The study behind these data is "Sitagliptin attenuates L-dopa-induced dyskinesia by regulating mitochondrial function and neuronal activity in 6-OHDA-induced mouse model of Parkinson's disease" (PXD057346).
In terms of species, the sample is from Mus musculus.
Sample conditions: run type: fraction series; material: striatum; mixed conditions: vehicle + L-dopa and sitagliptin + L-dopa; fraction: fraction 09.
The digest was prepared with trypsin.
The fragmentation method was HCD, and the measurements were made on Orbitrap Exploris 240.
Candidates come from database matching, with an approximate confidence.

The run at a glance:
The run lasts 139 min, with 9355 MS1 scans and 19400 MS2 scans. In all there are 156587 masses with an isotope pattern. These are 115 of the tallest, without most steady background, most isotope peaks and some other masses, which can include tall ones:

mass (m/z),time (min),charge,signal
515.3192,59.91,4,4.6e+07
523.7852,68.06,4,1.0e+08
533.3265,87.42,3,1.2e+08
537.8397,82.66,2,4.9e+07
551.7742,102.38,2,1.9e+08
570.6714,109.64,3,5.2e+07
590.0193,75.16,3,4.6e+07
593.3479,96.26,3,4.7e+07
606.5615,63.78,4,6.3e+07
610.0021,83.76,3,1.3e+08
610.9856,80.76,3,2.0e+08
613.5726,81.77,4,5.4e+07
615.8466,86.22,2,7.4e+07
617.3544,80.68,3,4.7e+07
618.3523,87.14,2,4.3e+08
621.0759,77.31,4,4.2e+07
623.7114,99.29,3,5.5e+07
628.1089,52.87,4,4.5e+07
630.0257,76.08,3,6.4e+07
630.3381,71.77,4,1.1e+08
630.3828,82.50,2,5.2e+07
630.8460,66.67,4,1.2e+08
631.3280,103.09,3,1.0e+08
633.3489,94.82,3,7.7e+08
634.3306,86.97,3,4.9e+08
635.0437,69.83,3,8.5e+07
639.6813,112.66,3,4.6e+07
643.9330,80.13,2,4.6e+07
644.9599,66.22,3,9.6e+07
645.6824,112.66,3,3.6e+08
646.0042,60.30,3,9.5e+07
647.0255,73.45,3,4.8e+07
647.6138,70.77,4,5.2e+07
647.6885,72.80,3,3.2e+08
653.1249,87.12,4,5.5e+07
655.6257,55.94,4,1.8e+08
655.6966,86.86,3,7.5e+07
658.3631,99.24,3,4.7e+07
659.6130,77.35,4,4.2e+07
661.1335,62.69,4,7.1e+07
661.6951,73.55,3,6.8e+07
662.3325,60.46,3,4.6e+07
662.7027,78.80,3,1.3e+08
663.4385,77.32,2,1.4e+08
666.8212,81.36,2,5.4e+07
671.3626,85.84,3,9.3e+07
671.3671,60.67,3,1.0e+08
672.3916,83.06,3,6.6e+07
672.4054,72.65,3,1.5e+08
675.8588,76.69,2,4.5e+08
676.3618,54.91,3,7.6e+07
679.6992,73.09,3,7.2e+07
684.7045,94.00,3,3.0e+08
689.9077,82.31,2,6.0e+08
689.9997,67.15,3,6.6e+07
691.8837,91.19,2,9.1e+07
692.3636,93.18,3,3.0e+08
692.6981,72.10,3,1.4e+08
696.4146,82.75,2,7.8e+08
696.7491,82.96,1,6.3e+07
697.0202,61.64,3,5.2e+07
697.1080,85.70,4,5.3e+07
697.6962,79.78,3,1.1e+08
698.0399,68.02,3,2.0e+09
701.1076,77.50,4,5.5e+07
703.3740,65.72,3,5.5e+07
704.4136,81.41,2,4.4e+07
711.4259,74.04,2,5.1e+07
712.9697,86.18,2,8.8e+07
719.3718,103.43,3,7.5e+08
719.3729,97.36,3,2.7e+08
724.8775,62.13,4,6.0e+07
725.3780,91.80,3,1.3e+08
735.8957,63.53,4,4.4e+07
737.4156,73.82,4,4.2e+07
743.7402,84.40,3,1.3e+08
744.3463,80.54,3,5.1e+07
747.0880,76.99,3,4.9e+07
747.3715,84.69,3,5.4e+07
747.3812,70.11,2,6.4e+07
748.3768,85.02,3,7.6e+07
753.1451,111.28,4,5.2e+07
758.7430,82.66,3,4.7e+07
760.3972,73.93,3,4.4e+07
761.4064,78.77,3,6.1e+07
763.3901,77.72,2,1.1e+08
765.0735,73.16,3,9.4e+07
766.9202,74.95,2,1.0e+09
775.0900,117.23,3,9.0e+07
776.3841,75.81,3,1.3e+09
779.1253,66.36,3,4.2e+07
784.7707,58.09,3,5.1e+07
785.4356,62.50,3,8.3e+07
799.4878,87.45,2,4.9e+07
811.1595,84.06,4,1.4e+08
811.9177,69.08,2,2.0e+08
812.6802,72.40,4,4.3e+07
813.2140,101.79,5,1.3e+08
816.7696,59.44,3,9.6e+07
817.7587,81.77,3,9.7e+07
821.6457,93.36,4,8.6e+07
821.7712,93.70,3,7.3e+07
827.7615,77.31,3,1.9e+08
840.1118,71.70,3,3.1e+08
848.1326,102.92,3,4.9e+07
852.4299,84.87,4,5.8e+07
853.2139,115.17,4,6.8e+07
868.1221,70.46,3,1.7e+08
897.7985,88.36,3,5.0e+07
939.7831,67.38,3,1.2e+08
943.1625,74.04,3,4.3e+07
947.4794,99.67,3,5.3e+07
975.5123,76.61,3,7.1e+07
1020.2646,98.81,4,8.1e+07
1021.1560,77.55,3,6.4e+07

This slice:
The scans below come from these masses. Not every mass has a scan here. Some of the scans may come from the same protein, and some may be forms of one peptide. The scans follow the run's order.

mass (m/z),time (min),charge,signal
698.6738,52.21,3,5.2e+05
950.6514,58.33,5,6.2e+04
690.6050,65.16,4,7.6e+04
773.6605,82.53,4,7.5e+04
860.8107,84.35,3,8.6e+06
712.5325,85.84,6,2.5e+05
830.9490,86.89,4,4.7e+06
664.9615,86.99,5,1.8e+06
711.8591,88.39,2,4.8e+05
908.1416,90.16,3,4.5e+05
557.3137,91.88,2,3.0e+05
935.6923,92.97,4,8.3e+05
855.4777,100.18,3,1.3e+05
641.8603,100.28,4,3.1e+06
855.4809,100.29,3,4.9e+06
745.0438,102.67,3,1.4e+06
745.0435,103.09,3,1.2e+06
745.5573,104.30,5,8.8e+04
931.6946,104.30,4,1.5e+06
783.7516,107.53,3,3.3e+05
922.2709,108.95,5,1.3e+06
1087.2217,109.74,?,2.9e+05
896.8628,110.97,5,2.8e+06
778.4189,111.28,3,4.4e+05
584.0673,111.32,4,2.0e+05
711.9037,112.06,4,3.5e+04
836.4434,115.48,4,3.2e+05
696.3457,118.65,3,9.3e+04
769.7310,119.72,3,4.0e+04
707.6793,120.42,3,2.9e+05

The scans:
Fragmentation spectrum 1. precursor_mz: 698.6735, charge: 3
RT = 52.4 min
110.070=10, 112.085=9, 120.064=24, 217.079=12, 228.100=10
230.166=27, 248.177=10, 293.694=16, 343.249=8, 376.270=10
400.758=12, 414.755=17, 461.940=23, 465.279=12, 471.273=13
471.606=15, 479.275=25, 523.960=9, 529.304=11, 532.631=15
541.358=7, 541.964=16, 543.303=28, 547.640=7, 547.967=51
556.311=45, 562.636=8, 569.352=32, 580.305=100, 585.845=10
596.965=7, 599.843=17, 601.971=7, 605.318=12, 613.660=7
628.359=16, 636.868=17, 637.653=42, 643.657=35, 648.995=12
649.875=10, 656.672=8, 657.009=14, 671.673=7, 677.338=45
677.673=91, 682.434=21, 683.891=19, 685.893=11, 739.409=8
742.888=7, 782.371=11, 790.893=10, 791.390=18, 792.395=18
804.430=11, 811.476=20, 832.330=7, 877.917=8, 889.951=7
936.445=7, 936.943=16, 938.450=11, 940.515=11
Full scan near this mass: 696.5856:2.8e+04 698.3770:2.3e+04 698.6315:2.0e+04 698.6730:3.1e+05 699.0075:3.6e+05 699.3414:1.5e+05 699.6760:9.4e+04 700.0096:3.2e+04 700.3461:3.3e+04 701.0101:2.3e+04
Best hit: [TMT6plex]-ISRLEEQLGRM[Oxidation]EN[Deamidated]GDT
Conf.: 90%
Matched peaks:
677.67 prec-CH4SO+++ 13C
677.34 prec-CH4SO+++
569.35 b3-NH3
543.30 b7++
230.17 intact tag
479.28 b6++
120.06 y1
682.43 b4-NH3
811.48 b5-NH3
414.76 b5++
599.84 b8++
628.36 b9++
293.69 b3++
217.08 y2-H2O
940.52 b6-NH3
112.09 imm. R-NH3
343.25 b1
832.33 y8-CH4SO

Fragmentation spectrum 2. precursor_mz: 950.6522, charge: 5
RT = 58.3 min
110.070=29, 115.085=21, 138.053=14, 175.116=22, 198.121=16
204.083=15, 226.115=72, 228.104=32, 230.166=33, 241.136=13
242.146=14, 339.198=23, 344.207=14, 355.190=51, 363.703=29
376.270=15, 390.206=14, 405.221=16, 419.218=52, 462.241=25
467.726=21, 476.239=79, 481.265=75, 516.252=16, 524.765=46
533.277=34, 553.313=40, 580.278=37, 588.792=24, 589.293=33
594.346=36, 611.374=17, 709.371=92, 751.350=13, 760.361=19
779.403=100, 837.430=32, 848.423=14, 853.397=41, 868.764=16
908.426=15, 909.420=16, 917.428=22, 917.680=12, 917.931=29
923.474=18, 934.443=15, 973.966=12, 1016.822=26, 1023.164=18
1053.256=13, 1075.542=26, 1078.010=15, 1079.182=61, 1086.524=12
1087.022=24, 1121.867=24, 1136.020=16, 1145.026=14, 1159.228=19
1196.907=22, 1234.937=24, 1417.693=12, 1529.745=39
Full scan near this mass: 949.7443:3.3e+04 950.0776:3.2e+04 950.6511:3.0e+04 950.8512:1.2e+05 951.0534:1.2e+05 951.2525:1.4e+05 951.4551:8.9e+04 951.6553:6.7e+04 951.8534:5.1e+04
Best hit: [TMT6plex]-NHLDQNPQLQWNTTEPSRTC[Carbamidomethyl]K[TMT6plex]DPIEDINS[Phospho]PEHIQR
Conf.: 90%
Matched peaks:
779.40 y6
709.37 b4
476.24 b6++
481.27 b2
226.12 int. PQ
419.22 b5++
355.19 b4++
524.77 b7++
553.31 y4
1529.75 y13-H3PO4
580.28 b8-NH3++
594.35 b3
589.29 b8++ 13C
230.17 intact tag
837.43 b5
110.07 imm. H
1075.54 y9-H3PO4
588.79 b8++
339.20 int. PQL
175.12 y1
467.73 b6-NH3++
198.12 int. PQ-CO
516.25 b7-NH3++
934.44 b6-NH3
344.21 b1
848.42 y7-H3PO4
390.21 y6++
242.15 int. QL
241.14 b2++

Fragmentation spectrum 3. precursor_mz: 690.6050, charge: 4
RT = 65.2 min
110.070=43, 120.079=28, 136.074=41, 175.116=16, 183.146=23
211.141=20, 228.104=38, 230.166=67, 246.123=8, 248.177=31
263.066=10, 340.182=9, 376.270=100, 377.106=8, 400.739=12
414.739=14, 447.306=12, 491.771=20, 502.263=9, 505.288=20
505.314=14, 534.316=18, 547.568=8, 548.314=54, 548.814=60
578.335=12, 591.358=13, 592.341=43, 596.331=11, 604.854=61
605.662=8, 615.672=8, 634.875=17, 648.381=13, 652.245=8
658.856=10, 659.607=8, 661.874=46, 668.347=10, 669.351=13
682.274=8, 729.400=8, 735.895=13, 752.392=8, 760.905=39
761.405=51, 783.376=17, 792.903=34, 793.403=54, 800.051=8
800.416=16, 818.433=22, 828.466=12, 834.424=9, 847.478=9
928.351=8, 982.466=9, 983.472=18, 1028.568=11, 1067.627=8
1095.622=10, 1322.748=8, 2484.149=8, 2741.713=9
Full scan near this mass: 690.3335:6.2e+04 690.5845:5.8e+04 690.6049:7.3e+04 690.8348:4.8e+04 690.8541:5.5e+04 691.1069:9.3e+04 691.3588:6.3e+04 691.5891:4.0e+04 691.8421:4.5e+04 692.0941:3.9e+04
Best hit: [TMT6plex]-ARLEEPGLLNM[Oxidation]DM[Oxidation]PLEPSEK[TMT6plex]
Conf.: 99%
Matched peaks:
376.27 y1
230.17 intact tag
604.85 b9++
548.81 b8++ 13C
548.31 b8++
793.40 b12++ 13C
661.87 b10++
592.34 y3
792.90 b12++
818.43 y5
491.77 b7++
800.42 y5-H2O
414.74 b5++
505.31 y2
828.47 b5
1028.57 y7
1095.62 b8
340.18 int. PLE
1067.63 a8
1322.75 b10
377.11 int. NM[Oxidation]D

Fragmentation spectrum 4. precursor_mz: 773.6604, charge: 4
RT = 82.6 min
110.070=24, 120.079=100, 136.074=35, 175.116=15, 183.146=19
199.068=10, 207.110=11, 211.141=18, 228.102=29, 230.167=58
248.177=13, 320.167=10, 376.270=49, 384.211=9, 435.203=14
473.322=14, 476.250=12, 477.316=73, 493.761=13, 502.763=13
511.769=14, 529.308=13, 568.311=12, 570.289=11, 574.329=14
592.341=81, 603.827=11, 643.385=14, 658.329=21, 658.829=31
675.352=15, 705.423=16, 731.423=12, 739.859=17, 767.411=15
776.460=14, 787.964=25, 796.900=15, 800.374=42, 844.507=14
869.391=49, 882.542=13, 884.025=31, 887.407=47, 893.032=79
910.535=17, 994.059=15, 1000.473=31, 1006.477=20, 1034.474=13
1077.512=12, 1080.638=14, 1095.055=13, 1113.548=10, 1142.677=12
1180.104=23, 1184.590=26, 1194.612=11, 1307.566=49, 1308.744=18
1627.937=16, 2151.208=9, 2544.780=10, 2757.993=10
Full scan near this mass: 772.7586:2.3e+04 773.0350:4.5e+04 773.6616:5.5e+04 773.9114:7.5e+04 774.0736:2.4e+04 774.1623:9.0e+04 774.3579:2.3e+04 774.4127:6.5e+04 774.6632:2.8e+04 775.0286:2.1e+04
Best hit: NVREATESFASDPILYRPVAVALDTK[TMT6plex]
Conf.: 99%
Matched peaks:
120.08 imm. F
592.34 y3
893.03 y14++
477.32 y2
230.17 intact tag
1307.57 b12
376.27 y1
869.39 b8-H2O
887.41 b8
800.37 b7
136.07 imm. Y
884.03 y14-H2O++
787.96 y12++
1006.48 a9
183.15 int. PI-CO
211.14 int. PI
705.42 y4
994.06 y16++
574.33 y3-H2O
776.46 y5
844.51 y13++
435.20 b8-H2O++
643.39 int. PILYR
1034.47 b9
731.42 y11++
1142.68 y9
570.29 b5
320.17 int. YR

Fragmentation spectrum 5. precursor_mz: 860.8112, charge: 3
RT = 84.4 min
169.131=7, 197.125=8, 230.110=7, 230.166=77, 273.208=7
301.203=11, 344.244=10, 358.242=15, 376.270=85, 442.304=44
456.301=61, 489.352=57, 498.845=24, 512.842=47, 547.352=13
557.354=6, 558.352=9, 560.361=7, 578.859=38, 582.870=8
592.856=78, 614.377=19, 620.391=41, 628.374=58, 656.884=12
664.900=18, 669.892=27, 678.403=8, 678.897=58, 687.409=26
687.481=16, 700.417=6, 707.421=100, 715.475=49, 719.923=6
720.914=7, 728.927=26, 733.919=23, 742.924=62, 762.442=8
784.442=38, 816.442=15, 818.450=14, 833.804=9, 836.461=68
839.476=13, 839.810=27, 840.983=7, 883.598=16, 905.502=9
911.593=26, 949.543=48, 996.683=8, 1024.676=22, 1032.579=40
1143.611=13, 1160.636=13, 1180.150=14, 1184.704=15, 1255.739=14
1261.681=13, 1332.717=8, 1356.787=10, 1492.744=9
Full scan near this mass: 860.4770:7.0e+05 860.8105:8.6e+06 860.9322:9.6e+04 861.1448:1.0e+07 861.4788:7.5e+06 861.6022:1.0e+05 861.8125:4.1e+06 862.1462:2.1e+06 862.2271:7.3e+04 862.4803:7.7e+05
Best hit: [TMT6plex]-AGK[TMT6plex]PVIC[Carbamidomethyl]ATQM[Oxidation]LESMIK[TMT6plex]
Conf.: 99%
Matched peaks:
707.42 y4
376.27 y1
592.86 b7++
230.17 intact tag
836.46 y5
742.92 b10++
456.30 b5++
628.37 b8++
678.90 b9++
489.35 y2
715.48 b3
949.54 y6
512.84 b6++
620.39 y3
1032.58 y7-CH4SO
669.89 b9-H2O++
839.81 prec-CH4SO+++ 13C
911.59 b5
733.92 b10-H2O++
1024.68 b6
883.60 a5
687.48 a3
358.24 b3++
816.44 b11++
1184.70 b7
1255.74 b8
818.45 y5-H2O
839.48 prec-CH4SO+++
1261.68 y9-CH4SO
1160.64 y8-CH4SO
301.20 b1
1356.79 b9
1492.74 y11-CH4SO
1332.72 y10-CH4SO
996.68 a6
197.13 int. PV
273.21 a1
230.11 int. TQ
169.13 int. PV-CO

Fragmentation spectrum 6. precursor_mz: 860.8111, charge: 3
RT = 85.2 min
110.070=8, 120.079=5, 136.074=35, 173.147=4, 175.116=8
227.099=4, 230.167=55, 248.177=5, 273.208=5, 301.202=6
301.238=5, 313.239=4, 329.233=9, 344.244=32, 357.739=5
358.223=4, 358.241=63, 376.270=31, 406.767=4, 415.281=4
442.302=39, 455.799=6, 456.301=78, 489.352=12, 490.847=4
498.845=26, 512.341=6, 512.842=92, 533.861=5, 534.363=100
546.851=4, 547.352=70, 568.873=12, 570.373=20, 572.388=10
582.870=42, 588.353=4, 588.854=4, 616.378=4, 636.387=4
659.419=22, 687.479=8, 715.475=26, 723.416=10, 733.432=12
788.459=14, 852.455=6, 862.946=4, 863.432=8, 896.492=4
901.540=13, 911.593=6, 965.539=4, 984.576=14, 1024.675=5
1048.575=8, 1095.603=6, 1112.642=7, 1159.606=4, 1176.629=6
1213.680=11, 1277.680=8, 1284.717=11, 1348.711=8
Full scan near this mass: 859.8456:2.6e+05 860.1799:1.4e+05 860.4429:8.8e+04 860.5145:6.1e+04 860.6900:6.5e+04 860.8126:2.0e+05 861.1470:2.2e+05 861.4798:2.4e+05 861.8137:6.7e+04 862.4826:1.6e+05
The same precursor as scan 5. A modification may sit on another residue here, which would move the fragments between the two sites. Recurring here: that scan's b3, b3++, b5, b5++, b6, b6++, y1 and y2.
Best hit: [TMT6plex]-AGK[TMT6plex]PVIC[Carbamidomethyl]ATQMLESM[Oxidation]IK[TMT6plex]
Conf.: 99%
Matched peaks:
512.84 b6++
456.30 b5++
358.24 b3++
230.17 intact tag
376.27 y1
715.48 b3
659.42 y4-CH4SO
788.46 y5-CH4SO
901.54 y6-CH4SO
489.35 y2
572.39 y3-CH4SO
723.42 y4
687.48 a3
852.46 y5
911.59 b5
301.20 b1
1024.68 b6
273.21 a1
636.39 y3
406.77 b4++
965.54 y6
358.22 b2

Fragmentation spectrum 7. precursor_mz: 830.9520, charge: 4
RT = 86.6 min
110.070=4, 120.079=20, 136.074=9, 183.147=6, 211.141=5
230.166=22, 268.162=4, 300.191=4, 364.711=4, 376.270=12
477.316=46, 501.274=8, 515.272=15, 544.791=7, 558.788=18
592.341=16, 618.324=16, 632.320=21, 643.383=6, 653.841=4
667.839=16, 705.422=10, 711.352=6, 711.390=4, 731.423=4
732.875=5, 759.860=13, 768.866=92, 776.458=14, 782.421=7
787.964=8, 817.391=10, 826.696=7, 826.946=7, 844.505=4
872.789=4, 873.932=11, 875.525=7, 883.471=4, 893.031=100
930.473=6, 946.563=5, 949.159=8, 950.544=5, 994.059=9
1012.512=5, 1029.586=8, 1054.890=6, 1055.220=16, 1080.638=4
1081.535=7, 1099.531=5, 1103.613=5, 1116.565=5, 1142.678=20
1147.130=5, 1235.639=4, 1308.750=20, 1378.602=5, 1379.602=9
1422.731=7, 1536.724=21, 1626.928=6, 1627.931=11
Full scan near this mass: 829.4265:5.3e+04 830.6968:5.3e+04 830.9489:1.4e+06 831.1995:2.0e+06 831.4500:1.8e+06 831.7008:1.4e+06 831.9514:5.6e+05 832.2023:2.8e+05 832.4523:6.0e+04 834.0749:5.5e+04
Against scan 4, the neutral mass is about 229.17 Da heavier. The peaks in common include that scan's y4, y5, y9, y11++, y12++, y13++, y14++ and y16++. Shifted by that mass: scan 4's b8 to 1116.57, b12 to 1536.72.
Best hit: [TMT6plex]-NVREATESFASDPILYRPVAVALDTK[TMT6plex]
Conf.: 99%
Matched peaks:
893.03 y14++
768.87 b12++
477.32 y2
230.17 intact tag
632.32 b9++
1536.72 b12
1142.68 y9
120.08 imm. F
558.79 b8++
592.34 y3
667.84 b10++
515.27 b7++
776.46 y5
759.86 b12-H2O++
376.27 y1
873.93 b14++
705.42 y4
817.39 b13++
136.07 imm. Y
994.06 y16++
1029.59 y17++
787.96 y12++
782.42 b5-NH3
1422.73 b24++
1081.54 b17-NH3++
826.70 prec-NH3++++
826.95 prec-NH3++++ 13C
875.53 y6
643.38 int. PILYR
183.15 int. PI-CO
930.47 b15++
711.35 b11++
211.14 int. PI
1116.57 b8
950.54 y15++
1012.51 b7-NH3
1099.53 b8-NH3
946.56 y7
711.39 b4-NH3
844.51 y13++
364.71 b4++
883.47 b6-NH3
300.19 b3++
731.42 y11++
872.79 b22+++
268.16 int. PVA

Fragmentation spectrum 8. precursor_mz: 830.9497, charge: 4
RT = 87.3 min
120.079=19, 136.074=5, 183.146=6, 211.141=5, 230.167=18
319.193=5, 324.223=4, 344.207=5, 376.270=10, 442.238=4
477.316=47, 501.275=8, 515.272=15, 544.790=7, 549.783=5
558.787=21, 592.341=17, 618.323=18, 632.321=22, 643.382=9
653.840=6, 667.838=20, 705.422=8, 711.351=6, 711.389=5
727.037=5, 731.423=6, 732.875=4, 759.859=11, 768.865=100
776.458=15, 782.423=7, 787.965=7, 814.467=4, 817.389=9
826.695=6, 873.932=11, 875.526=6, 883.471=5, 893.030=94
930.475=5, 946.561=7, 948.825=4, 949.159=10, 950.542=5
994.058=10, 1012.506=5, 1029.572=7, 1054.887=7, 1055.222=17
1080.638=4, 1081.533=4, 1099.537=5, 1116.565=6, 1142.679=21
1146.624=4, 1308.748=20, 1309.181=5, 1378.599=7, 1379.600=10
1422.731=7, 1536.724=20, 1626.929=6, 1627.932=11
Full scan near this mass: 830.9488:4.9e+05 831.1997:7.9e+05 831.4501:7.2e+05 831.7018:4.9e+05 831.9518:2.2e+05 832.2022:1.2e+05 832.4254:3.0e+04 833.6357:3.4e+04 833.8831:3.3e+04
The same precursor as scan 7. The peaks in common include that scan's y7, y9, y11++, y12++, y14++, y15++, y16++ and y17++.
Best hit: [TMT6plex]-NVREATESFASDPILYRPVAVALDTK[TMT6plex]
Conf.: 99%
Matched peaks:
768.87 b12++
893.03 y14++
477.32 y2
632.32 b9++
558.79 b8++
1142.68 y9
667.84 b10++
1536.72 b12
120.08 imm. F
230.17 intact tag
592.34 y3
515.27 b7++
776.46 y5
759.86 b12-H2O++
873.93 b14++
994.06 y16++
949.16 b24+++ 13C
376.27 y1
643.38 int. PILYR
817.39 b13++
705.42 y4
782.42 b5-NH3
787.97 y12++
946.56 y7
1422.73 b24++
1029.57 y17++
826.70 prec-NH3++++
711.35 b11++
875.53 y6
183.15 int. PI-CO
1116.57 b8
731.42 y11++
549.78 b8-H2O++
211.14 int. PI
136.07 imm. Y
1012.51 b7-NH3
711.39 b4-NH3
727.04 b17+++
1099.54 b8-NH3
344.21 b1
930.48 b15++
950.54 y15++
883.47 b6-NH3
1081.53 b17-NH3++
1146.62 y19++
324.22 int. PIL
948.83 b24+++
442.24 b6-NH3++

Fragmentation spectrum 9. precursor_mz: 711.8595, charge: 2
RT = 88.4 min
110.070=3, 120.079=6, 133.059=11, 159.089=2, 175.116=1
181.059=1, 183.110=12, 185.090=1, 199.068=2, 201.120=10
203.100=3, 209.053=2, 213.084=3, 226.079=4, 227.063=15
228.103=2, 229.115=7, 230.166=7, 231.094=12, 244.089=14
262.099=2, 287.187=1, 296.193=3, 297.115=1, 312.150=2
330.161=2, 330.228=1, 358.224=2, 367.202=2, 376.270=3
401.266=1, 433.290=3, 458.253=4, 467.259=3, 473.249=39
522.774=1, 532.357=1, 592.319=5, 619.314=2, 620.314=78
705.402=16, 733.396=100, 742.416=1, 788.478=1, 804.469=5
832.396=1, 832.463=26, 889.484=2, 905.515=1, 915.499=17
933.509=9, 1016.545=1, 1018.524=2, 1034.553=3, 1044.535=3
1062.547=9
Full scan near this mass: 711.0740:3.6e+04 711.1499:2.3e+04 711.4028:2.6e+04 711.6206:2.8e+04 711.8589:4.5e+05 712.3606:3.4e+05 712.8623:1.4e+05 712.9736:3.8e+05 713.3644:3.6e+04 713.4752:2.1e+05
Best hit: [TMT6plex]-GADFLVTEVEN
Conf.: 99%
Matched peaks:
733.40 b5
620.31 b4
473.25 b3
832.46 b6
915.50 b7-H2O
705.40 a5
244.09 y2-H2O
231.09 int. TE
183.11 int. VT-H2O
133.06 y1
201.12 int. VT
933.51 b7
1062.55 b8
229.12 int. EV
230.17 intact tag
120.08 imm. F
592.32 a4
804.47 a6
1044.54 b8-H2O
1034.55 a8
213.08 int. TE-H2O
203.10 int. TE-CO
358.22 b2
330.16 int. VTE
262.10 y2
312.15 int. VTE-H2O
905.52 a7
287.19 b1
330.23 a2

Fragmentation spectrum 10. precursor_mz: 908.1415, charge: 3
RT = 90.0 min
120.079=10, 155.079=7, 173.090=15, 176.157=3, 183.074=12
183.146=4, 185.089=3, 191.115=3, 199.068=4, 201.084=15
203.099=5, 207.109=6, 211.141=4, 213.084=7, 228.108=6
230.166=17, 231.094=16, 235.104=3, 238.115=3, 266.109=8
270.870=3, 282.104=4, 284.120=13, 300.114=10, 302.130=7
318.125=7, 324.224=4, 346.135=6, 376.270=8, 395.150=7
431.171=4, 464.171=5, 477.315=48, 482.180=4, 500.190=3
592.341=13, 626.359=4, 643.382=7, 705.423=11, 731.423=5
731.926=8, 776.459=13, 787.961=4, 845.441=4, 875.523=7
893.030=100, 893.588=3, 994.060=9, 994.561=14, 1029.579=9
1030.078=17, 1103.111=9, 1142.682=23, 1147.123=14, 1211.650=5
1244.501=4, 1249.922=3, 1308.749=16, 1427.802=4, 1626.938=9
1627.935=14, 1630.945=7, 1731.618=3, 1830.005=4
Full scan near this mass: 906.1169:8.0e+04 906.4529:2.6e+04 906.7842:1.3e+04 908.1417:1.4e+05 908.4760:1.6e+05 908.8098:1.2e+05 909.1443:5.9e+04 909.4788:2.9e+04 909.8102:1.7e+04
Compared with scan 4, this peptide measures about 369.21 Da lighter. Recurring here: scan 4's y3, y4, y5, y9, y11++, y12++, y14++ and y16++. Moved by the same mass: that scan's b5 to 201.08 (b2 here), b7 to 431.17 (b4 here).
Best hit: EATESFASDPILYRPVAVALDTK[TMT6plex]
Conf.: 99%
Matched peaks:
893.03 y14++
477.32 y2
1142.68 y9
230.17 intact tag
1030.08 y17++ 13C
231.09 int. TE
201.08 b2
173.09 a2
994.56 y16++ 13C
284.12 b3-H2O
776.46 y5
592.34 y3
183.07 b2-H2O
705.42 y4
120.08 imm. F
300.11 int. SDP
994.06 y16++
1029.58 y17++
1103.11 y18++
376.27 y1
213.08 int. DP
875.52 y6
643.38 int. PILYR
318.13 int. TES
302.13 b3
207.11 int. SF-CO
203.10 int. TE-CO
731.42 y11++
282.10 int. SDP-H2O
324.22 int. PIL
787.96 y12++
211.14 int. PI
183.15 int. PI-CO
431.17 b4
185.09 int. DP-CO
500.19 b5-H2O
235.10 int. SF

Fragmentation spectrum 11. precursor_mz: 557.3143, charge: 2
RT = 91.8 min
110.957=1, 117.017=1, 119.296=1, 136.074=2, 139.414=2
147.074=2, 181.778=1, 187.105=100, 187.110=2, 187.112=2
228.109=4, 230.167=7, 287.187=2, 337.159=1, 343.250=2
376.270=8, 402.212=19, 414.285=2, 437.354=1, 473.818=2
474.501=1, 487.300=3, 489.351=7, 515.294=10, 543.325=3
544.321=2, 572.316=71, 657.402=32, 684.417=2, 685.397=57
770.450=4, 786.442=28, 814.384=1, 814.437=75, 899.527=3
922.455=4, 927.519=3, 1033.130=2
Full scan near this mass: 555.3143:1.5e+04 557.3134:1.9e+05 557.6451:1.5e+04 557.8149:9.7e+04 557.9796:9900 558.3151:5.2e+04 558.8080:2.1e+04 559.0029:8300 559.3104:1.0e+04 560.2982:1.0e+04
Best hit: [TMT6plex]-GDLGIEIPA
Conf.: 99%
Matched peaks:
187.11 y2
814.44 b6
572.32 b4
685.40 b5
657.40 a5
786.44 a6
402.21 b2
515.29 b3
230.17 intact tag
899.53 a7
927.52 b7
487.30 a3
544.32 a4
287.19 b1

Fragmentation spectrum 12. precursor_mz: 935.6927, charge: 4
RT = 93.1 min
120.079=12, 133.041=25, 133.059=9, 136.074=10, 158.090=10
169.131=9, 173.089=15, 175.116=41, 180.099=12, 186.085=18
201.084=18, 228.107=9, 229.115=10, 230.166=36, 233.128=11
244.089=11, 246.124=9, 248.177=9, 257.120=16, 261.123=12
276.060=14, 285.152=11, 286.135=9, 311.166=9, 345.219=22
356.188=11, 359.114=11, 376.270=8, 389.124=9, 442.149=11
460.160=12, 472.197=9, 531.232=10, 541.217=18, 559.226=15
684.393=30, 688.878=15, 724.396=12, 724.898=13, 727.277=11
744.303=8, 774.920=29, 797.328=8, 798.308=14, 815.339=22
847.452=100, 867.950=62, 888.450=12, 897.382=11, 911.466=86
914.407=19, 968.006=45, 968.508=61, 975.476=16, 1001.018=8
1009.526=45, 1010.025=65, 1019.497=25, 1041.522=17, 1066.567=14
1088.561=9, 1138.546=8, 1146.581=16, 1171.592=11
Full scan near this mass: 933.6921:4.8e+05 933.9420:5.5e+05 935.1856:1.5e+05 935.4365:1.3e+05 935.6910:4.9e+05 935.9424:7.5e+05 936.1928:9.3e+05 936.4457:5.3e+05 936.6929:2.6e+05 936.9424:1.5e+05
Best hit: AEGSDVANAVLDGADC[Carbamidomethyl]IM[Oxidation]LSGETAK[TMT6plex]GDYPLEAVR
Conf.: 99%
Matched peaks:
847.45 y7
911.47 y15++
1010.03 y17-CH4SO++ 13C
867.95 y14++
968.51 y16++ 13C
1009.53 y17-CH4SO++
968.01 y16++
175.12 y1
230.17 intact tag
684.39 y6
774.92 y12++
1019.50 y9
133.04 imm. C(cam)
345.22 y3
815.34 b9
914.41 b10
541.22 b6-H2O
186.09 int. AN
201.08 b2
1041.52 y17++
257.12 int. ANA
688.88 y10++
559.23 b6
173.09 a2
276.06 int. DC[Carbamidomethyl]
798.31 b9-NH3
724.90 y11++ 13C
724.40 y11++
460.16 b5
261.12 int. IM[Oxidation]
233.13 int. IM[Oxidation]-CO
727.28 b8-NH3
359.11 int. DGAD
285.15 int. VAN
442.15 b5-H2O
897.38 b10-NH3
244.09 int. DGA
356.19 int. VANA
136.07 imm. Y
158.09 y1-NH3
531.23 a6
229.12 int. LD
286.14 int. DVA
389.12 int. EGSD
744.30 b8
797.33 b9-H2O

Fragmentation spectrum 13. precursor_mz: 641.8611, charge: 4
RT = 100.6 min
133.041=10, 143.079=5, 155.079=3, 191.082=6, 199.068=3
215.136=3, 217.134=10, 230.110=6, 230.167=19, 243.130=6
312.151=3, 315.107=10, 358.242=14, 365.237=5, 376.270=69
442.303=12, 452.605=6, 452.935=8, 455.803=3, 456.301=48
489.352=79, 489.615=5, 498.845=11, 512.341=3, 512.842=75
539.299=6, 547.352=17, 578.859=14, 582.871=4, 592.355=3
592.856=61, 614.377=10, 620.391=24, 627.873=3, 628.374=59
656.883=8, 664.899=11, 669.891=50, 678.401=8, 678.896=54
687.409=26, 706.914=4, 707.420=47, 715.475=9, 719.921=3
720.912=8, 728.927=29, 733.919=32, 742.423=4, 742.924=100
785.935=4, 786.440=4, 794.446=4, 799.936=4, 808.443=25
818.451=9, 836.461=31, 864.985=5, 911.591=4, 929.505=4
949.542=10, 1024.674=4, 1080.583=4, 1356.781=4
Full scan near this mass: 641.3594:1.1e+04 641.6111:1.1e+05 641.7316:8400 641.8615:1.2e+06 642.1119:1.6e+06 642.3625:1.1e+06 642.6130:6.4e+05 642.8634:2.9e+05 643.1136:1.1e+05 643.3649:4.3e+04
Compared with scan 6, this peptide measures about 16.00 Da lighter. The peaks in common include that scan's b3, b3++, b5, b5++, b6, b6++, y1 and y2. Shifted by that mass: that scan's y3 to 620.39, y4 to 707.42, y5 to 836.46, y6 to 949.54.
Best hit: [TMT6plex]-AGK[TMT6plex]PVIC[Carbamidomethyl]ATQMLESMIK[TMT6plex]
Conf.: 99%
Matched peaks:
742.92 b10++
489.35 y2
512.84 b6++
376.27 y1
592.86 b7++
628.37 b8++
678.90 b9++
669.89 b9-H2O++
456.30 b5++
707.42 y4
733.92 b10-H2O++
836.46 y5
808.44 b11++
620.39 y3
230.17 intact tag
358.24 b3++
133.04 imm. C(cam)
949.54 y6
715.48 b3
818.45 y5-H2O
230.11 int. TQ
243.13 int. LE
864.99 b12++
1024.67 b6
1356.78 b9
799.94 b11-NH3++
911.59 b5
1080.58 y7
929.51 b13++
215.14 int. LE-CO

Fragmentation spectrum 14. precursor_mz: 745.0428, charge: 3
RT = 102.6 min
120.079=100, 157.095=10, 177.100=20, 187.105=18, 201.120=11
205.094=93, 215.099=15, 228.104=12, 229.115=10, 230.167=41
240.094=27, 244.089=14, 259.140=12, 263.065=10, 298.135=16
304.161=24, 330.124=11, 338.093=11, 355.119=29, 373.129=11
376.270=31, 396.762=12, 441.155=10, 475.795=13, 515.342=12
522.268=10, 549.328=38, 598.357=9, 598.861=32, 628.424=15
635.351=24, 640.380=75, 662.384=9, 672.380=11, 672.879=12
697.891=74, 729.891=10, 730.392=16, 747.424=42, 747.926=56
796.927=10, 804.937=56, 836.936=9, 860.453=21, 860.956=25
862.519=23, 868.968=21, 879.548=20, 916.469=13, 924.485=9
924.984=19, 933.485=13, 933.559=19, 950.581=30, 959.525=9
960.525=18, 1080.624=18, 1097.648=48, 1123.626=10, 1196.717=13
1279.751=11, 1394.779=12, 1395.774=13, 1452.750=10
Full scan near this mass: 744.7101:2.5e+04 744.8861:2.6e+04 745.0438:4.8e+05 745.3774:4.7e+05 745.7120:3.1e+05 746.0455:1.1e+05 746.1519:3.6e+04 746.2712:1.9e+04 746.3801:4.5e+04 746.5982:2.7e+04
Best hit: FGVEQDVDM[Oxidation]VFASFIRK[TMT6plex]
Conf.: 99%
Matched peaks:
120.08 imm. F
205.09 b2
640.38 y9-CH4SO++
697.89 y10-CH4SO++
804.94 y12-CH4SO++
1097.65 y7
230.17 intact tag
549.33 y7++
598.86 y8++
376.27 y1
950.58 y6
355.12 int. EQD-H2O
304.16 b3
862.52 y5-NH3
879.55 y5
177.10 a2
933.56 y6-NH3
187.11 int. DV-CO
1080.62 y7-NH3
730.39 y10++ 13C
628.42 y3-NH3
215.10 int. DV
244.09 int. QD
1395.77 y10-CH4SO 13C
475.80 y6++
1196.72 y8
515.34 y2-NH3
1394.78 y10-CH4SO
672.88 y9++ 13C
396.76 y4++
373.13 int. EQD
201.12 int. VE-CO
330.12 int. DVD
1279.75 y9-CH4SO
672.38 y9++
229.12 int. VE
157.10 int. GV
263.07 int. DM[Oxidation]
729.89 y10++
836.94 y12++

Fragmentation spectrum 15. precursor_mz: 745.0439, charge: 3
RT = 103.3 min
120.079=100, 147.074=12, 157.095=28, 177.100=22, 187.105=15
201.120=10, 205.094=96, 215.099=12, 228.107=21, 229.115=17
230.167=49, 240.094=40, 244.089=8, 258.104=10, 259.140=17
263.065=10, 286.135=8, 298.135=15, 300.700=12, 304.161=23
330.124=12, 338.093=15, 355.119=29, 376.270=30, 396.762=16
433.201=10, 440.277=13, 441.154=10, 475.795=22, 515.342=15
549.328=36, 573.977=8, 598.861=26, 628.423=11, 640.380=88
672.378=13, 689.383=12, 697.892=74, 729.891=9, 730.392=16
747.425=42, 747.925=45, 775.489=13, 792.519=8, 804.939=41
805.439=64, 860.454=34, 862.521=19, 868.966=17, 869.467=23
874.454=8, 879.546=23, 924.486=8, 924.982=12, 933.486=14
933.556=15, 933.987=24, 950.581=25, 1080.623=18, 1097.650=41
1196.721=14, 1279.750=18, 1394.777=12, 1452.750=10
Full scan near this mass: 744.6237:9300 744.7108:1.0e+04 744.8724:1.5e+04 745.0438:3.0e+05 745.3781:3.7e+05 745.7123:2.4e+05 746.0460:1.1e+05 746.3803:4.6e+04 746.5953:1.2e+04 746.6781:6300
The same precursor as scan 14. Recurring here: that scan's y6, y6++, y7, y7++, y8, y8++, y9++ and y10++.
Best hit: FGVEQDVDM[Oxidation]VFASFIRK[TMT6plex]
Conf.: 99%
Matched peaks:
120.08 imm. F
205.09 b2
640.38 y9-CH4SO++
697.89 y10-CH4SO++
230.17 intact tag
1097.65 y7
240.09 int. EQ-H2O
549.33 y7++
376.27 y1
157.10 int. GV
598.86 y8++
950.58 y6
879.55 y5
304.16 b3
475.80 y6++
177.10 a2
862.52 y5-NH3
1080.62 y7-NH3
1279.75 y9-CH4SO
229.12 int. VE
396.76 y4++
515.34 y2-NH3
187.11 int. DV-CO
933.56 y6-NH3
1196.72 y8
775.49 y4-NH3
440.28 y5++
672.38 y9++
1394.78 y10-CH4SO
330.12 int. DVD
215.10 int. DV
628.42 y3-NH3
201.12 int. VE-CO
433.20 b4
258.10 int. EQ
263.07 int. DM[Oxidation]
729.89 y10++
244.09 int. QD
792.52 y4
286.14 int. GVE

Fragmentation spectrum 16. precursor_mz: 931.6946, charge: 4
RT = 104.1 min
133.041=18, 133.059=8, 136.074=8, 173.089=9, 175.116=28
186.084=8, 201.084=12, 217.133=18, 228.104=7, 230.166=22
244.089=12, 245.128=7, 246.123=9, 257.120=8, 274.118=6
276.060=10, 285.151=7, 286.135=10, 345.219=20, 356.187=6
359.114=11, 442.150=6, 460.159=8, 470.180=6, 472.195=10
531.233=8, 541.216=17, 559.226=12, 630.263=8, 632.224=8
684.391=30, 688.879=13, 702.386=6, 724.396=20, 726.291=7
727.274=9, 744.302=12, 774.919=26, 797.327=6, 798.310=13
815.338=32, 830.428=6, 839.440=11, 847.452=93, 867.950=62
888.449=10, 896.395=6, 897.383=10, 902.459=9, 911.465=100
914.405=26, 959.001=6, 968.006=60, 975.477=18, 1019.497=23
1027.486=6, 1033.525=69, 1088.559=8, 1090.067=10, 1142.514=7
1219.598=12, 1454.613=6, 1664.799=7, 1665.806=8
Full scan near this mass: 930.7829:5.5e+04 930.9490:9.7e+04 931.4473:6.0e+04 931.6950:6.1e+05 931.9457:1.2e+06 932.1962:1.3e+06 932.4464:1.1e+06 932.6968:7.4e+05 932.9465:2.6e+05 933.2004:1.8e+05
Compared with scan 12, this peptide measures about 15.99 Da lighter. Shared peaks include that scan's y7, y9, y10++, y11++, y12++, y14++, y15++ and y16++. Moved by the same mass, divided by the ion's charge: scan 12's y17++ to 1033.53.
Best hit: AEGSDVANAVLDGADC[Carbamidomethyl]IMLSGETAK[TMT6plex]GDYPLEAVR
Conf.: 99%
Matched peaks:
911.47 y15++
847.45 y7
1033.53 y17++
867.95 y14++
968.01 y16++
815.34 b9
684.39 y6
175.12 y1
774.92 y12++
914.41 b10
1019.50 y9
230.17 intact tag
345.22 y3
724.40 y11++
217.13 int. IM-CO
133.04 imm. C(cam)
541.22 b6-H2O
798.31 b9-NH3
688.88 y10++
559.23 b6
244.09 int. DGA
201.08 b2
744.30 b8
839.44 y13++
359.11 int. DGAD
286.14 int. DVA
897.38 b10-NH3
1090.07 y18++
276.06 int. DC[Carbamidomethyl]
246.12 int. C[Carbamidomethyl]I-CO
902.46 y15-H2O++
727.27 b8-NH3
173.09 a2
630.26 b7
136.07 imm. Y
186.08 int. AN
257.12 int. ANA
531.23 a6
460.16 b5
1142.51 b12
726.29 b8-H2O
245.13 int. IM
285.15 int. VAN
274.12 int. C[Carbamidomethyl]I
356.19 int. VANA
1027.49 b11
442.15 b5-H2O
797.33 b9-H2O
830.43 y7-NH3
896.40 b10-H2O
959.00 y16-H2O++

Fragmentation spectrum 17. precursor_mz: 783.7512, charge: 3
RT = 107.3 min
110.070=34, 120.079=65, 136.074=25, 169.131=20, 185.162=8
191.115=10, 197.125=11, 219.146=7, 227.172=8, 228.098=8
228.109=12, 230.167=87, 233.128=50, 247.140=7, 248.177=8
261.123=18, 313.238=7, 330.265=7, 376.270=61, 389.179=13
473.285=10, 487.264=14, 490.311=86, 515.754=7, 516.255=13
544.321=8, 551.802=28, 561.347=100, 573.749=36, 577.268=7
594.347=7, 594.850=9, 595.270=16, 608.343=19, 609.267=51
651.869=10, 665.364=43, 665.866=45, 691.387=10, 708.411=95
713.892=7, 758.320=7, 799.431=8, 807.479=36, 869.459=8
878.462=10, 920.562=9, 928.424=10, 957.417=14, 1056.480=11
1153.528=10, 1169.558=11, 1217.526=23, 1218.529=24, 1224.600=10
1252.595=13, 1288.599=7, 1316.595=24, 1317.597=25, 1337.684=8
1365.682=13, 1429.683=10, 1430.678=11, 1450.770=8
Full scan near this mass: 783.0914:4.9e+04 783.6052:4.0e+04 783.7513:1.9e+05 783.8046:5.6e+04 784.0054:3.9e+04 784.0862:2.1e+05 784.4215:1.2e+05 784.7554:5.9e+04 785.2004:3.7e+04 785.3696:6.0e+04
Best hit: M[Oxidation]LQEDELRDAVLLVFANK[TMT6plex]
Conf.: 99%
Matched peaks:
561.35 y3
708.41 y4
230.17 intact tag
490.31 y2
120.08 imm. F
376.27 y1
609.27 b10++
233.13 a2
573.75 b9++
807.48 y5
1317.60 b11 13C
1316.60 b11
1218.53 b10 13C
1217.53 b10
261.12 b2
1252.60 b11-CH4SO
1365.68 b12-CH4SO
389.18 b3
197.13 b2-CH4SO
1430.68 b12 13C
691.39 y4-NH3
473.29 y2-NH3
1429.68 b12
1153.53 b10-CH4SO
920.56 y6
227.17 int. LL
544.32 y3-NH3
1288.60 a11
219.15 int. VF-CO
247.14 int. VF

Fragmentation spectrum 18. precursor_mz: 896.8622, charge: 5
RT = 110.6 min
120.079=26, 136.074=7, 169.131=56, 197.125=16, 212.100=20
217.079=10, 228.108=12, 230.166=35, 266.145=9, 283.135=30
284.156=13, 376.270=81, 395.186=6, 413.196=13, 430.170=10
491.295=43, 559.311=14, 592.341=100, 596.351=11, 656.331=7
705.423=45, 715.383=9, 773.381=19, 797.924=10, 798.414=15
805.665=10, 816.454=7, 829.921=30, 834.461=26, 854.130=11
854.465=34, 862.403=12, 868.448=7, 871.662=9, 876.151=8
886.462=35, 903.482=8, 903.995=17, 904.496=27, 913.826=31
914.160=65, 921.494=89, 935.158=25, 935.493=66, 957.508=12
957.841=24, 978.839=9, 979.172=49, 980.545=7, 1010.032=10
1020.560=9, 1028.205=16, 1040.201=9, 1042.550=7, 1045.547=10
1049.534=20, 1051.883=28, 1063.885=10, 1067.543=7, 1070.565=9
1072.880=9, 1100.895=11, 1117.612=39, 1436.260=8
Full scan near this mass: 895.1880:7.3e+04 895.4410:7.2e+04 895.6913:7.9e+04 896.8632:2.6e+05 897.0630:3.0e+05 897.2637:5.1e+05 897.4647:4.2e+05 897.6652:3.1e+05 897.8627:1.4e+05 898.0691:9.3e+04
Best hit: [TMT6plex]-M[Oxidation]LQEDELRDAVLLVFANK[TMT6plex]QDM[Oxidation]PNAMPVSELTDK[TMT6plex]
Conf.: 55%
Runners-up: [TMT6plex]-M[Oxidation]LQEDELRDAVLLVFANK[TMT6plex]QDMPNAM[Oxidation]PVSELTDK[TMT6plex] (30%)
Matched peaks, taking the likeliest candidate:
592.34 y3
921.49 y6
376.27 y1
935.49 b20+++ 13C
169.13 int. PV-CO
979.17 y22+++
705.42 y4
491.30 y2
1117.61 y8
230.17 intact tag
886.46 b13++
829.92 b12++
283.14 int. PNA
120.08 imm. F
834.46 y5
935.16 b20+++
212.10 int. PN
773.38 b11++
197.13 int. PV
559.31 y8++
284.16 int. PVS
413.20 int. PVSE
862.40 b5
854.13 b18+++
217.08 int. SE
430.17 int. M[Oxidation]PNA
266.15 int. PVS-H2O
715.38 int. NK[TMT6plex]QD
1020.56 y7
903.48 y6-H2O
816.45 y5-H2O

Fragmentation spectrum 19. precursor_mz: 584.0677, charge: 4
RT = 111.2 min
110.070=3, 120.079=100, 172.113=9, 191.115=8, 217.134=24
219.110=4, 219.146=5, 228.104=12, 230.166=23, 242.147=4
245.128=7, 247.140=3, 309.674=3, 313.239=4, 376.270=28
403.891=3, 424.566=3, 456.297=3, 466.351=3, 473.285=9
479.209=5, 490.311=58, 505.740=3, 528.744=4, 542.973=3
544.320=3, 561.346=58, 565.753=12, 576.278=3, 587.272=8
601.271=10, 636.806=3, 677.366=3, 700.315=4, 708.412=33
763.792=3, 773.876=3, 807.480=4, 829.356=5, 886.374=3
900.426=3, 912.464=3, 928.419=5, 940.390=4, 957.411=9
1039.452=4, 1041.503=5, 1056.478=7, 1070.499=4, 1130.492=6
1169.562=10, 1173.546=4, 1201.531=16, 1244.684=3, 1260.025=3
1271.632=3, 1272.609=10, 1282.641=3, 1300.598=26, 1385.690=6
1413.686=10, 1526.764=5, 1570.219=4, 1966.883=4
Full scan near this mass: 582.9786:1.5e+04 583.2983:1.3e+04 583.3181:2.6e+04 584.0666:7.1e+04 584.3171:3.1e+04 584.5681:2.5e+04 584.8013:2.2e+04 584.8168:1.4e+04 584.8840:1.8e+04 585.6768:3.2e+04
Compared with scan 17, this peptide measures about 15.99 Da lighter. The peaks in common include that scan's y1, y2, y3, y4 and y5. Moved by the same mass, divided by the ion's charge: that scan's b2 to 245.13, b9++ to 565.75, b10 to 1201.53, b10++ to 601.27, b11 to 1300.60.
Best hit: MLQEDELRDAVLLVFANK[TMT6plex]
Conf.: 99%
Matched peaks:
120.08 imm. F
561.35 y3
490.31 y2
708.41 y4
376.27 y1
1300.60 b11
217.13 a2
230.17 intact tag
1201.53 b10
565.75 b9++
1413.69 b12
601.27 b10++
1272.61 a11
473.29 y2-NH3
191.12 int. FA-CO
245.13 b2
1385.69 a12
1130.49 b9
219.15 int. VF-CO
1526.76 b13
219.11 int. FA
807.48 y5
242.15 int. LQ
1173.55 a10
544.32 y3-NH3
247.14 int. VF

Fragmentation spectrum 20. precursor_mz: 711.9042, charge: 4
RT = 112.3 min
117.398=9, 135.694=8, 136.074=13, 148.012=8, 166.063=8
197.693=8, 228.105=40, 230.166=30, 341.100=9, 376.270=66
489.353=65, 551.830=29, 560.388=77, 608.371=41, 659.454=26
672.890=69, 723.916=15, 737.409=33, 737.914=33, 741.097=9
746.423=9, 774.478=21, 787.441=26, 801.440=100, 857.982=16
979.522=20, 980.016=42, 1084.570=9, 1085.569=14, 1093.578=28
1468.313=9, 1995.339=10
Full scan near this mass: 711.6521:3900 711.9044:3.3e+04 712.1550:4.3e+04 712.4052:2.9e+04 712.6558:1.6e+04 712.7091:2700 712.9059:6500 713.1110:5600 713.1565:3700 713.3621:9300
Best hit: [TMT6plex]-LLC[Carbamidomethyl]EK[TMT6plex]LEEQLQDLDVALK[TMT6plex]
Conf.: 99%
Matched peaks:
801.44 b9++
560.39 y3
672.89 b7++
376.27 y1
489.35 y2
980.02 b12++ 13C
608.37 b6++
737.91 b8++ 13C
737.41 b8++
230.17 intact tag
551.83 b5++
1093.58 b14++
659.45 y4
774.48 y5
979.52 b12++
857.98 b10++
1084.57 b14-H2O++

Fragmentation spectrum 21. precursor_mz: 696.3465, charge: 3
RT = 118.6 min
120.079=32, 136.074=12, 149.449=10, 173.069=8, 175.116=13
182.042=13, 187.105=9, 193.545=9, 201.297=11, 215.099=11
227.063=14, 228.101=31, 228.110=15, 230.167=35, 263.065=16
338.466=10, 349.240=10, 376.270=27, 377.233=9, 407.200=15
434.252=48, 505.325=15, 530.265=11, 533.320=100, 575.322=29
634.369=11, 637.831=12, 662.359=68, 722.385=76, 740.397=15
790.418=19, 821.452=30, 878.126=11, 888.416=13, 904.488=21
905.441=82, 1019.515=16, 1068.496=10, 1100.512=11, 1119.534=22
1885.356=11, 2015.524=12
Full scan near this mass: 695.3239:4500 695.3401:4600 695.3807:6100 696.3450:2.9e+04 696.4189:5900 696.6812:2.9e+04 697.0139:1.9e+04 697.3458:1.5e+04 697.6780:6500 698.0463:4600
Best hit: [TMT6plex]-FGVEQDVDM[Oxidation]VFAS[Dehydrated]FIR
Conf.: 85%
Runners-up: other (15%)
Matched peaks:
533.32 b3
905.44 b6
722.39 y6
662.36 b4
434.25 b2
230.17 intact tag
120.08 imm. F
821.45 y7
575.32 y5
1119.53 b8
904.49 y8-CH4SO
790.42 b5
1019.52 y9-CH4SO
263.07 int. DM[Oxidation]
505.33 a3
175.12 y1
888.42 b6-NH3
634.37 a4
215.10 int. DV
349.24 a1
377.23 b1
187.11 int. DV-CO

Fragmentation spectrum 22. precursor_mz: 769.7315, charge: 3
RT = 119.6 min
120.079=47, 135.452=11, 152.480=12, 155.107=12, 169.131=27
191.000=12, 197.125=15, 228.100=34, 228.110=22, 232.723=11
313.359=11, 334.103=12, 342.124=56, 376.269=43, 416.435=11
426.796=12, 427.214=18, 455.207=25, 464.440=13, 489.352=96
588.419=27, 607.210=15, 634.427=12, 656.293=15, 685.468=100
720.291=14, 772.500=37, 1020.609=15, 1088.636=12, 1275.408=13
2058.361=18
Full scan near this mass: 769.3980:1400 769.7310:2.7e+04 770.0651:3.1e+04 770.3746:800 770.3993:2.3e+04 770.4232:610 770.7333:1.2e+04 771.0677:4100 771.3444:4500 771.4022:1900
Best hit: M[Oxidation]GESWIPEDLLTFSPVLK[TMT6plex]
Conf.: 90%
Matched peaks:
685.47 y4
489.35 y2
342.12 int. PED
120.08 imm. F
376.27 y1
772.50 y5
169.13 int. PV-CO
588.42 y3
455.21 int. IPED
656.29 b6-CH4SO
1020.61 y7
197.13 int. PV
607.21 b5
720.29 b6
334.10 b3

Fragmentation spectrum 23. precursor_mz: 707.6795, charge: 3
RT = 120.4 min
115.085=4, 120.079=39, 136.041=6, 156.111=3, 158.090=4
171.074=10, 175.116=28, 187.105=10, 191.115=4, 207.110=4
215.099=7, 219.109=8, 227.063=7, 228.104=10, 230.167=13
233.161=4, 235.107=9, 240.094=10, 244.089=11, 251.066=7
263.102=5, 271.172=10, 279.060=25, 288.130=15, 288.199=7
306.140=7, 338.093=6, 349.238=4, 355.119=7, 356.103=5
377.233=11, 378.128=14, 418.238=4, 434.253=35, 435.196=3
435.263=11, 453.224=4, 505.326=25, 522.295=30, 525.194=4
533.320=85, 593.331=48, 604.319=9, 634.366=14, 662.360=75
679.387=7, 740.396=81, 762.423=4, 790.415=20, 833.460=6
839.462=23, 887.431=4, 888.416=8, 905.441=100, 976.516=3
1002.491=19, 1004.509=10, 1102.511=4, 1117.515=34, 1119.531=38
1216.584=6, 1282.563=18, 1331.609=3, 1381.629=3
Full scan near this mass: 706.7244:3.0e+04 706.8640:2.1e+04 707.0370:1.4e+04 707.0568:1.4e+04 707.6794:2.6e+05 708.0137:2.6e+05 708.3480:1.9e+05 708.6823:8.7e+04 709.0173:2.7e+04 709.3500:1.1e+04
Against scan 21, the neutral mass is about 34.00 Da heavier. Shared peaks include that scan's b1, b2, b3, b4, b5, b6, b8 and y1.
Best hit: [TMT6plex]-FGVEQDVDM[Dioxidation]VFASFIR
Conf.: 90%
Matched peaks:
905.44 b6
533.32 b3
740.40 y6
662.36 b4
593.33 y5
120.08 imm. F
1119.53 b8
434.25 b2
1117.52 y9
522.30 y4
175.12 y1
505.33 a3
279.06 int. DM[Dioxidation]
839.46 y7
790.42 b5
1002.49 y8
1282.56 b9
288.13 int. FAS-H2O
378.13 int. VDM[Dioxidation]
634.37 a4
230.17 intact tag
435.26 y3
377.23 b1
244.09 int. QD
271.17 y2-NH3
187.11 int. DV-CO
1004.51 b7
235.11 int. M[Dioxidation]V-CO
888.42 b6-NH3
219.11 int. FA
306.14 int. FAS
215.10 int. DV
288.20 y2
251.07 int. DM[Dioxidation]-CO
1216.58 y10
263.10 int. M[Dioxidation]V
418.24 y3-NH3
1102.51 b8-NH3
887.43 b6-H2O
525.19 int. DM[Dioxidation]VF
762.42 a5
158.09 y1-NH3
349.24 a1
191.12 int. FA-CO
1331.61 y11
976.52 a7
1381.63 b10

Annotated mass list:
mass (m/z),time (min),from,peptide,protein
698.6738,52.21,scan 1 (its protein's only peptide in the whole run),[TMT6plex]-ISRLEEQLGRM[Oxidation]EN[Deamidated]GDT,Coro1b (rests on one peptide)
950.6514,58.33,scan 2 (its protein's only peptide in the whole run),[TMT6plex]-NHLDQNPQLQWNTTEPSRTC[Carbamidomethyl]K[TMT6plex]DPIEDINS[Phospho]PEHIQR,Gabbr2 (rests on one peptide)
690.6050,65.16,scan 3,[TMT6plex]-ARLEEPGLLNM[Oxidation]DM[Oxidation]PLEPSEK[TMT6plex],Rsf1
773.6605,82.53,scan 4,NVREATESFASDPILYRPVAVALDTK[TMT6plex],Pkm
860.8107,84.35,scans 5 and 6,[TMT6plex]-AGK[TMT6plex]PVIC[Carbamidomethyl]ATQM[Oxidation]LESMIK[TMT6plex],Pkm
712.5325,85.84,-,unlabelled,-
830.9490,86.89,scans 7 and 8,[TMT6plex]-NVREATESFASDPILYRPVAVALDTK[TMT6plex],Pkm
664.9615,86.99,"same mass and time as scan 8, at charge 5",[TMT6plex]-NVREATESFASDPILYRPVAVALDTK[TMT6plex],Pkm
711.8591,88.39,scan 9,[TMT6plex]-GADFLVTEVEN,Pkm
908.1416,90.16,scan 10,EATESFASDPILYRPVAVALDTK[TMT6plex],Pkm
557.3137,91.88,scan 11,[TMT6plex]-GDLGIEIPA,Pkm (or a close relative)
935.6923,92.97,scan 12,AEGSDVANAVLDGADC[Carbamidomethyl]IM[Oxidation]LSGETAK[TMT6plex]GDYPLEAVR,Pkm
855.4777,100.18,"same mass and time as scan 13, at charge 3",[TMT6plex]-AGK[TMT6plex]PVIC[Carbamidomethyl]ATQMLESMIK[TMT6plex],Pkm
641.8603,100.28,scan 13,[TMT6plex]-AGK[TMT6plex]PVIC[Carbamidomethyl]ATQMLESMIK[TMT6plex],Pkm
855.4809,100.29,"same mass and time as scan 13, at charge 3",[TMT6plex]-AGK[TMT6plex]PVIC[Carbamidomethyl]ATQMLESMIK[TMT6plex],Pkm
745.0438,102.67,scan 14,FGVEQDVDM[Oxidation]VFASFIRK[TMT6plex],Pkm
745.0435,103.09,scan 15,FGVEQDVDM[Oxidation]VFASFIRK[TMT6plex],Pkm
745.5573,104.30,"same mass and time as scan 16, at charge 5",AEGSDVANAVLDGADC[Carbamidomethyl]IMLSGETAK[TMT6plex]GDYPLEAVR,Pkm
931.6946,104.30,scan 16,AEGSDVANAVLDGADC[Carbamidomethyl]IMLSGETAK[TMT6plex]GDYPLEAVR,Pkm
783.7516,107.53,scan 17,M[Oxidation]LQEDELRDAVLLVFANK[TMT6plex],Arf5
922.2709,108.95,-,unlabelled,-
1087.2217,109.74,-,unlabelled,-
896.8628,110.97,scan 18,[TMT6plex]-M[Oxidation]LQEDELRDAVLLVFANK[TMT6plex]QDM[Oxidation]PNAMPVSELTDK[TMT6plex] (site uncertain),Arf5
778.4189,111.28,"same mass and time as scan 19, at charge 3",MLQEDELRDAVLLVFANK[TMT6plex],Arf5
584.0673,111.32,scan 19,MLQEDELRDAVLLVFANK[TMT6plex],Arf5
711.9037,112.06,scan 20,[TMT6plex]-LLC[Carbamidomethyl]EK[TMT6plex]LEEQLQDLDVALK[TMT6plex],Rsf1
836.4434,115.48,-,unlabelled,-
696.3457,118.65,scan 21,[TMT6plex]-FGVEQDVDM[Oxidation]VFAS[Dehydrated]FIR,Pkm
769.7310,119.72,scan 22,M[Oxidation]GESWIPEDLLTFSPVLK[TMT6plex],Cox15
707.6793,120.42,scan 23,[TMT6plex]-FGVEQDVDM[Dioxidation]VFASFIR,Pkm

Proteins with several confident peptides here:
- Scans 3 and 20: 2 peptides of Remodeling and spacing factor 1 (Rsf1, E9PWW9). These scans cover residues 531-550 and 945-962 of its 1441 residues.
- Scans 4, 5, 6, 7, 8, 9, 10, 11, 12, 13, 14, 15, 16, 21 and 23: 8 peptides of Pyruvate kinase PKM (Pkm, P52480). These scans cover residues 90-115, 189-199, 231-247, 295-303, 320-336 and 343-376 of its 531 residues. 1 of the peptides could also come from a close relative.
- Scans 17, 18 and 19: 2 peptides of ADP-ribosylation factor 5 (Arf5, P84084). These scans cover residues 110-142 of its 180 residues.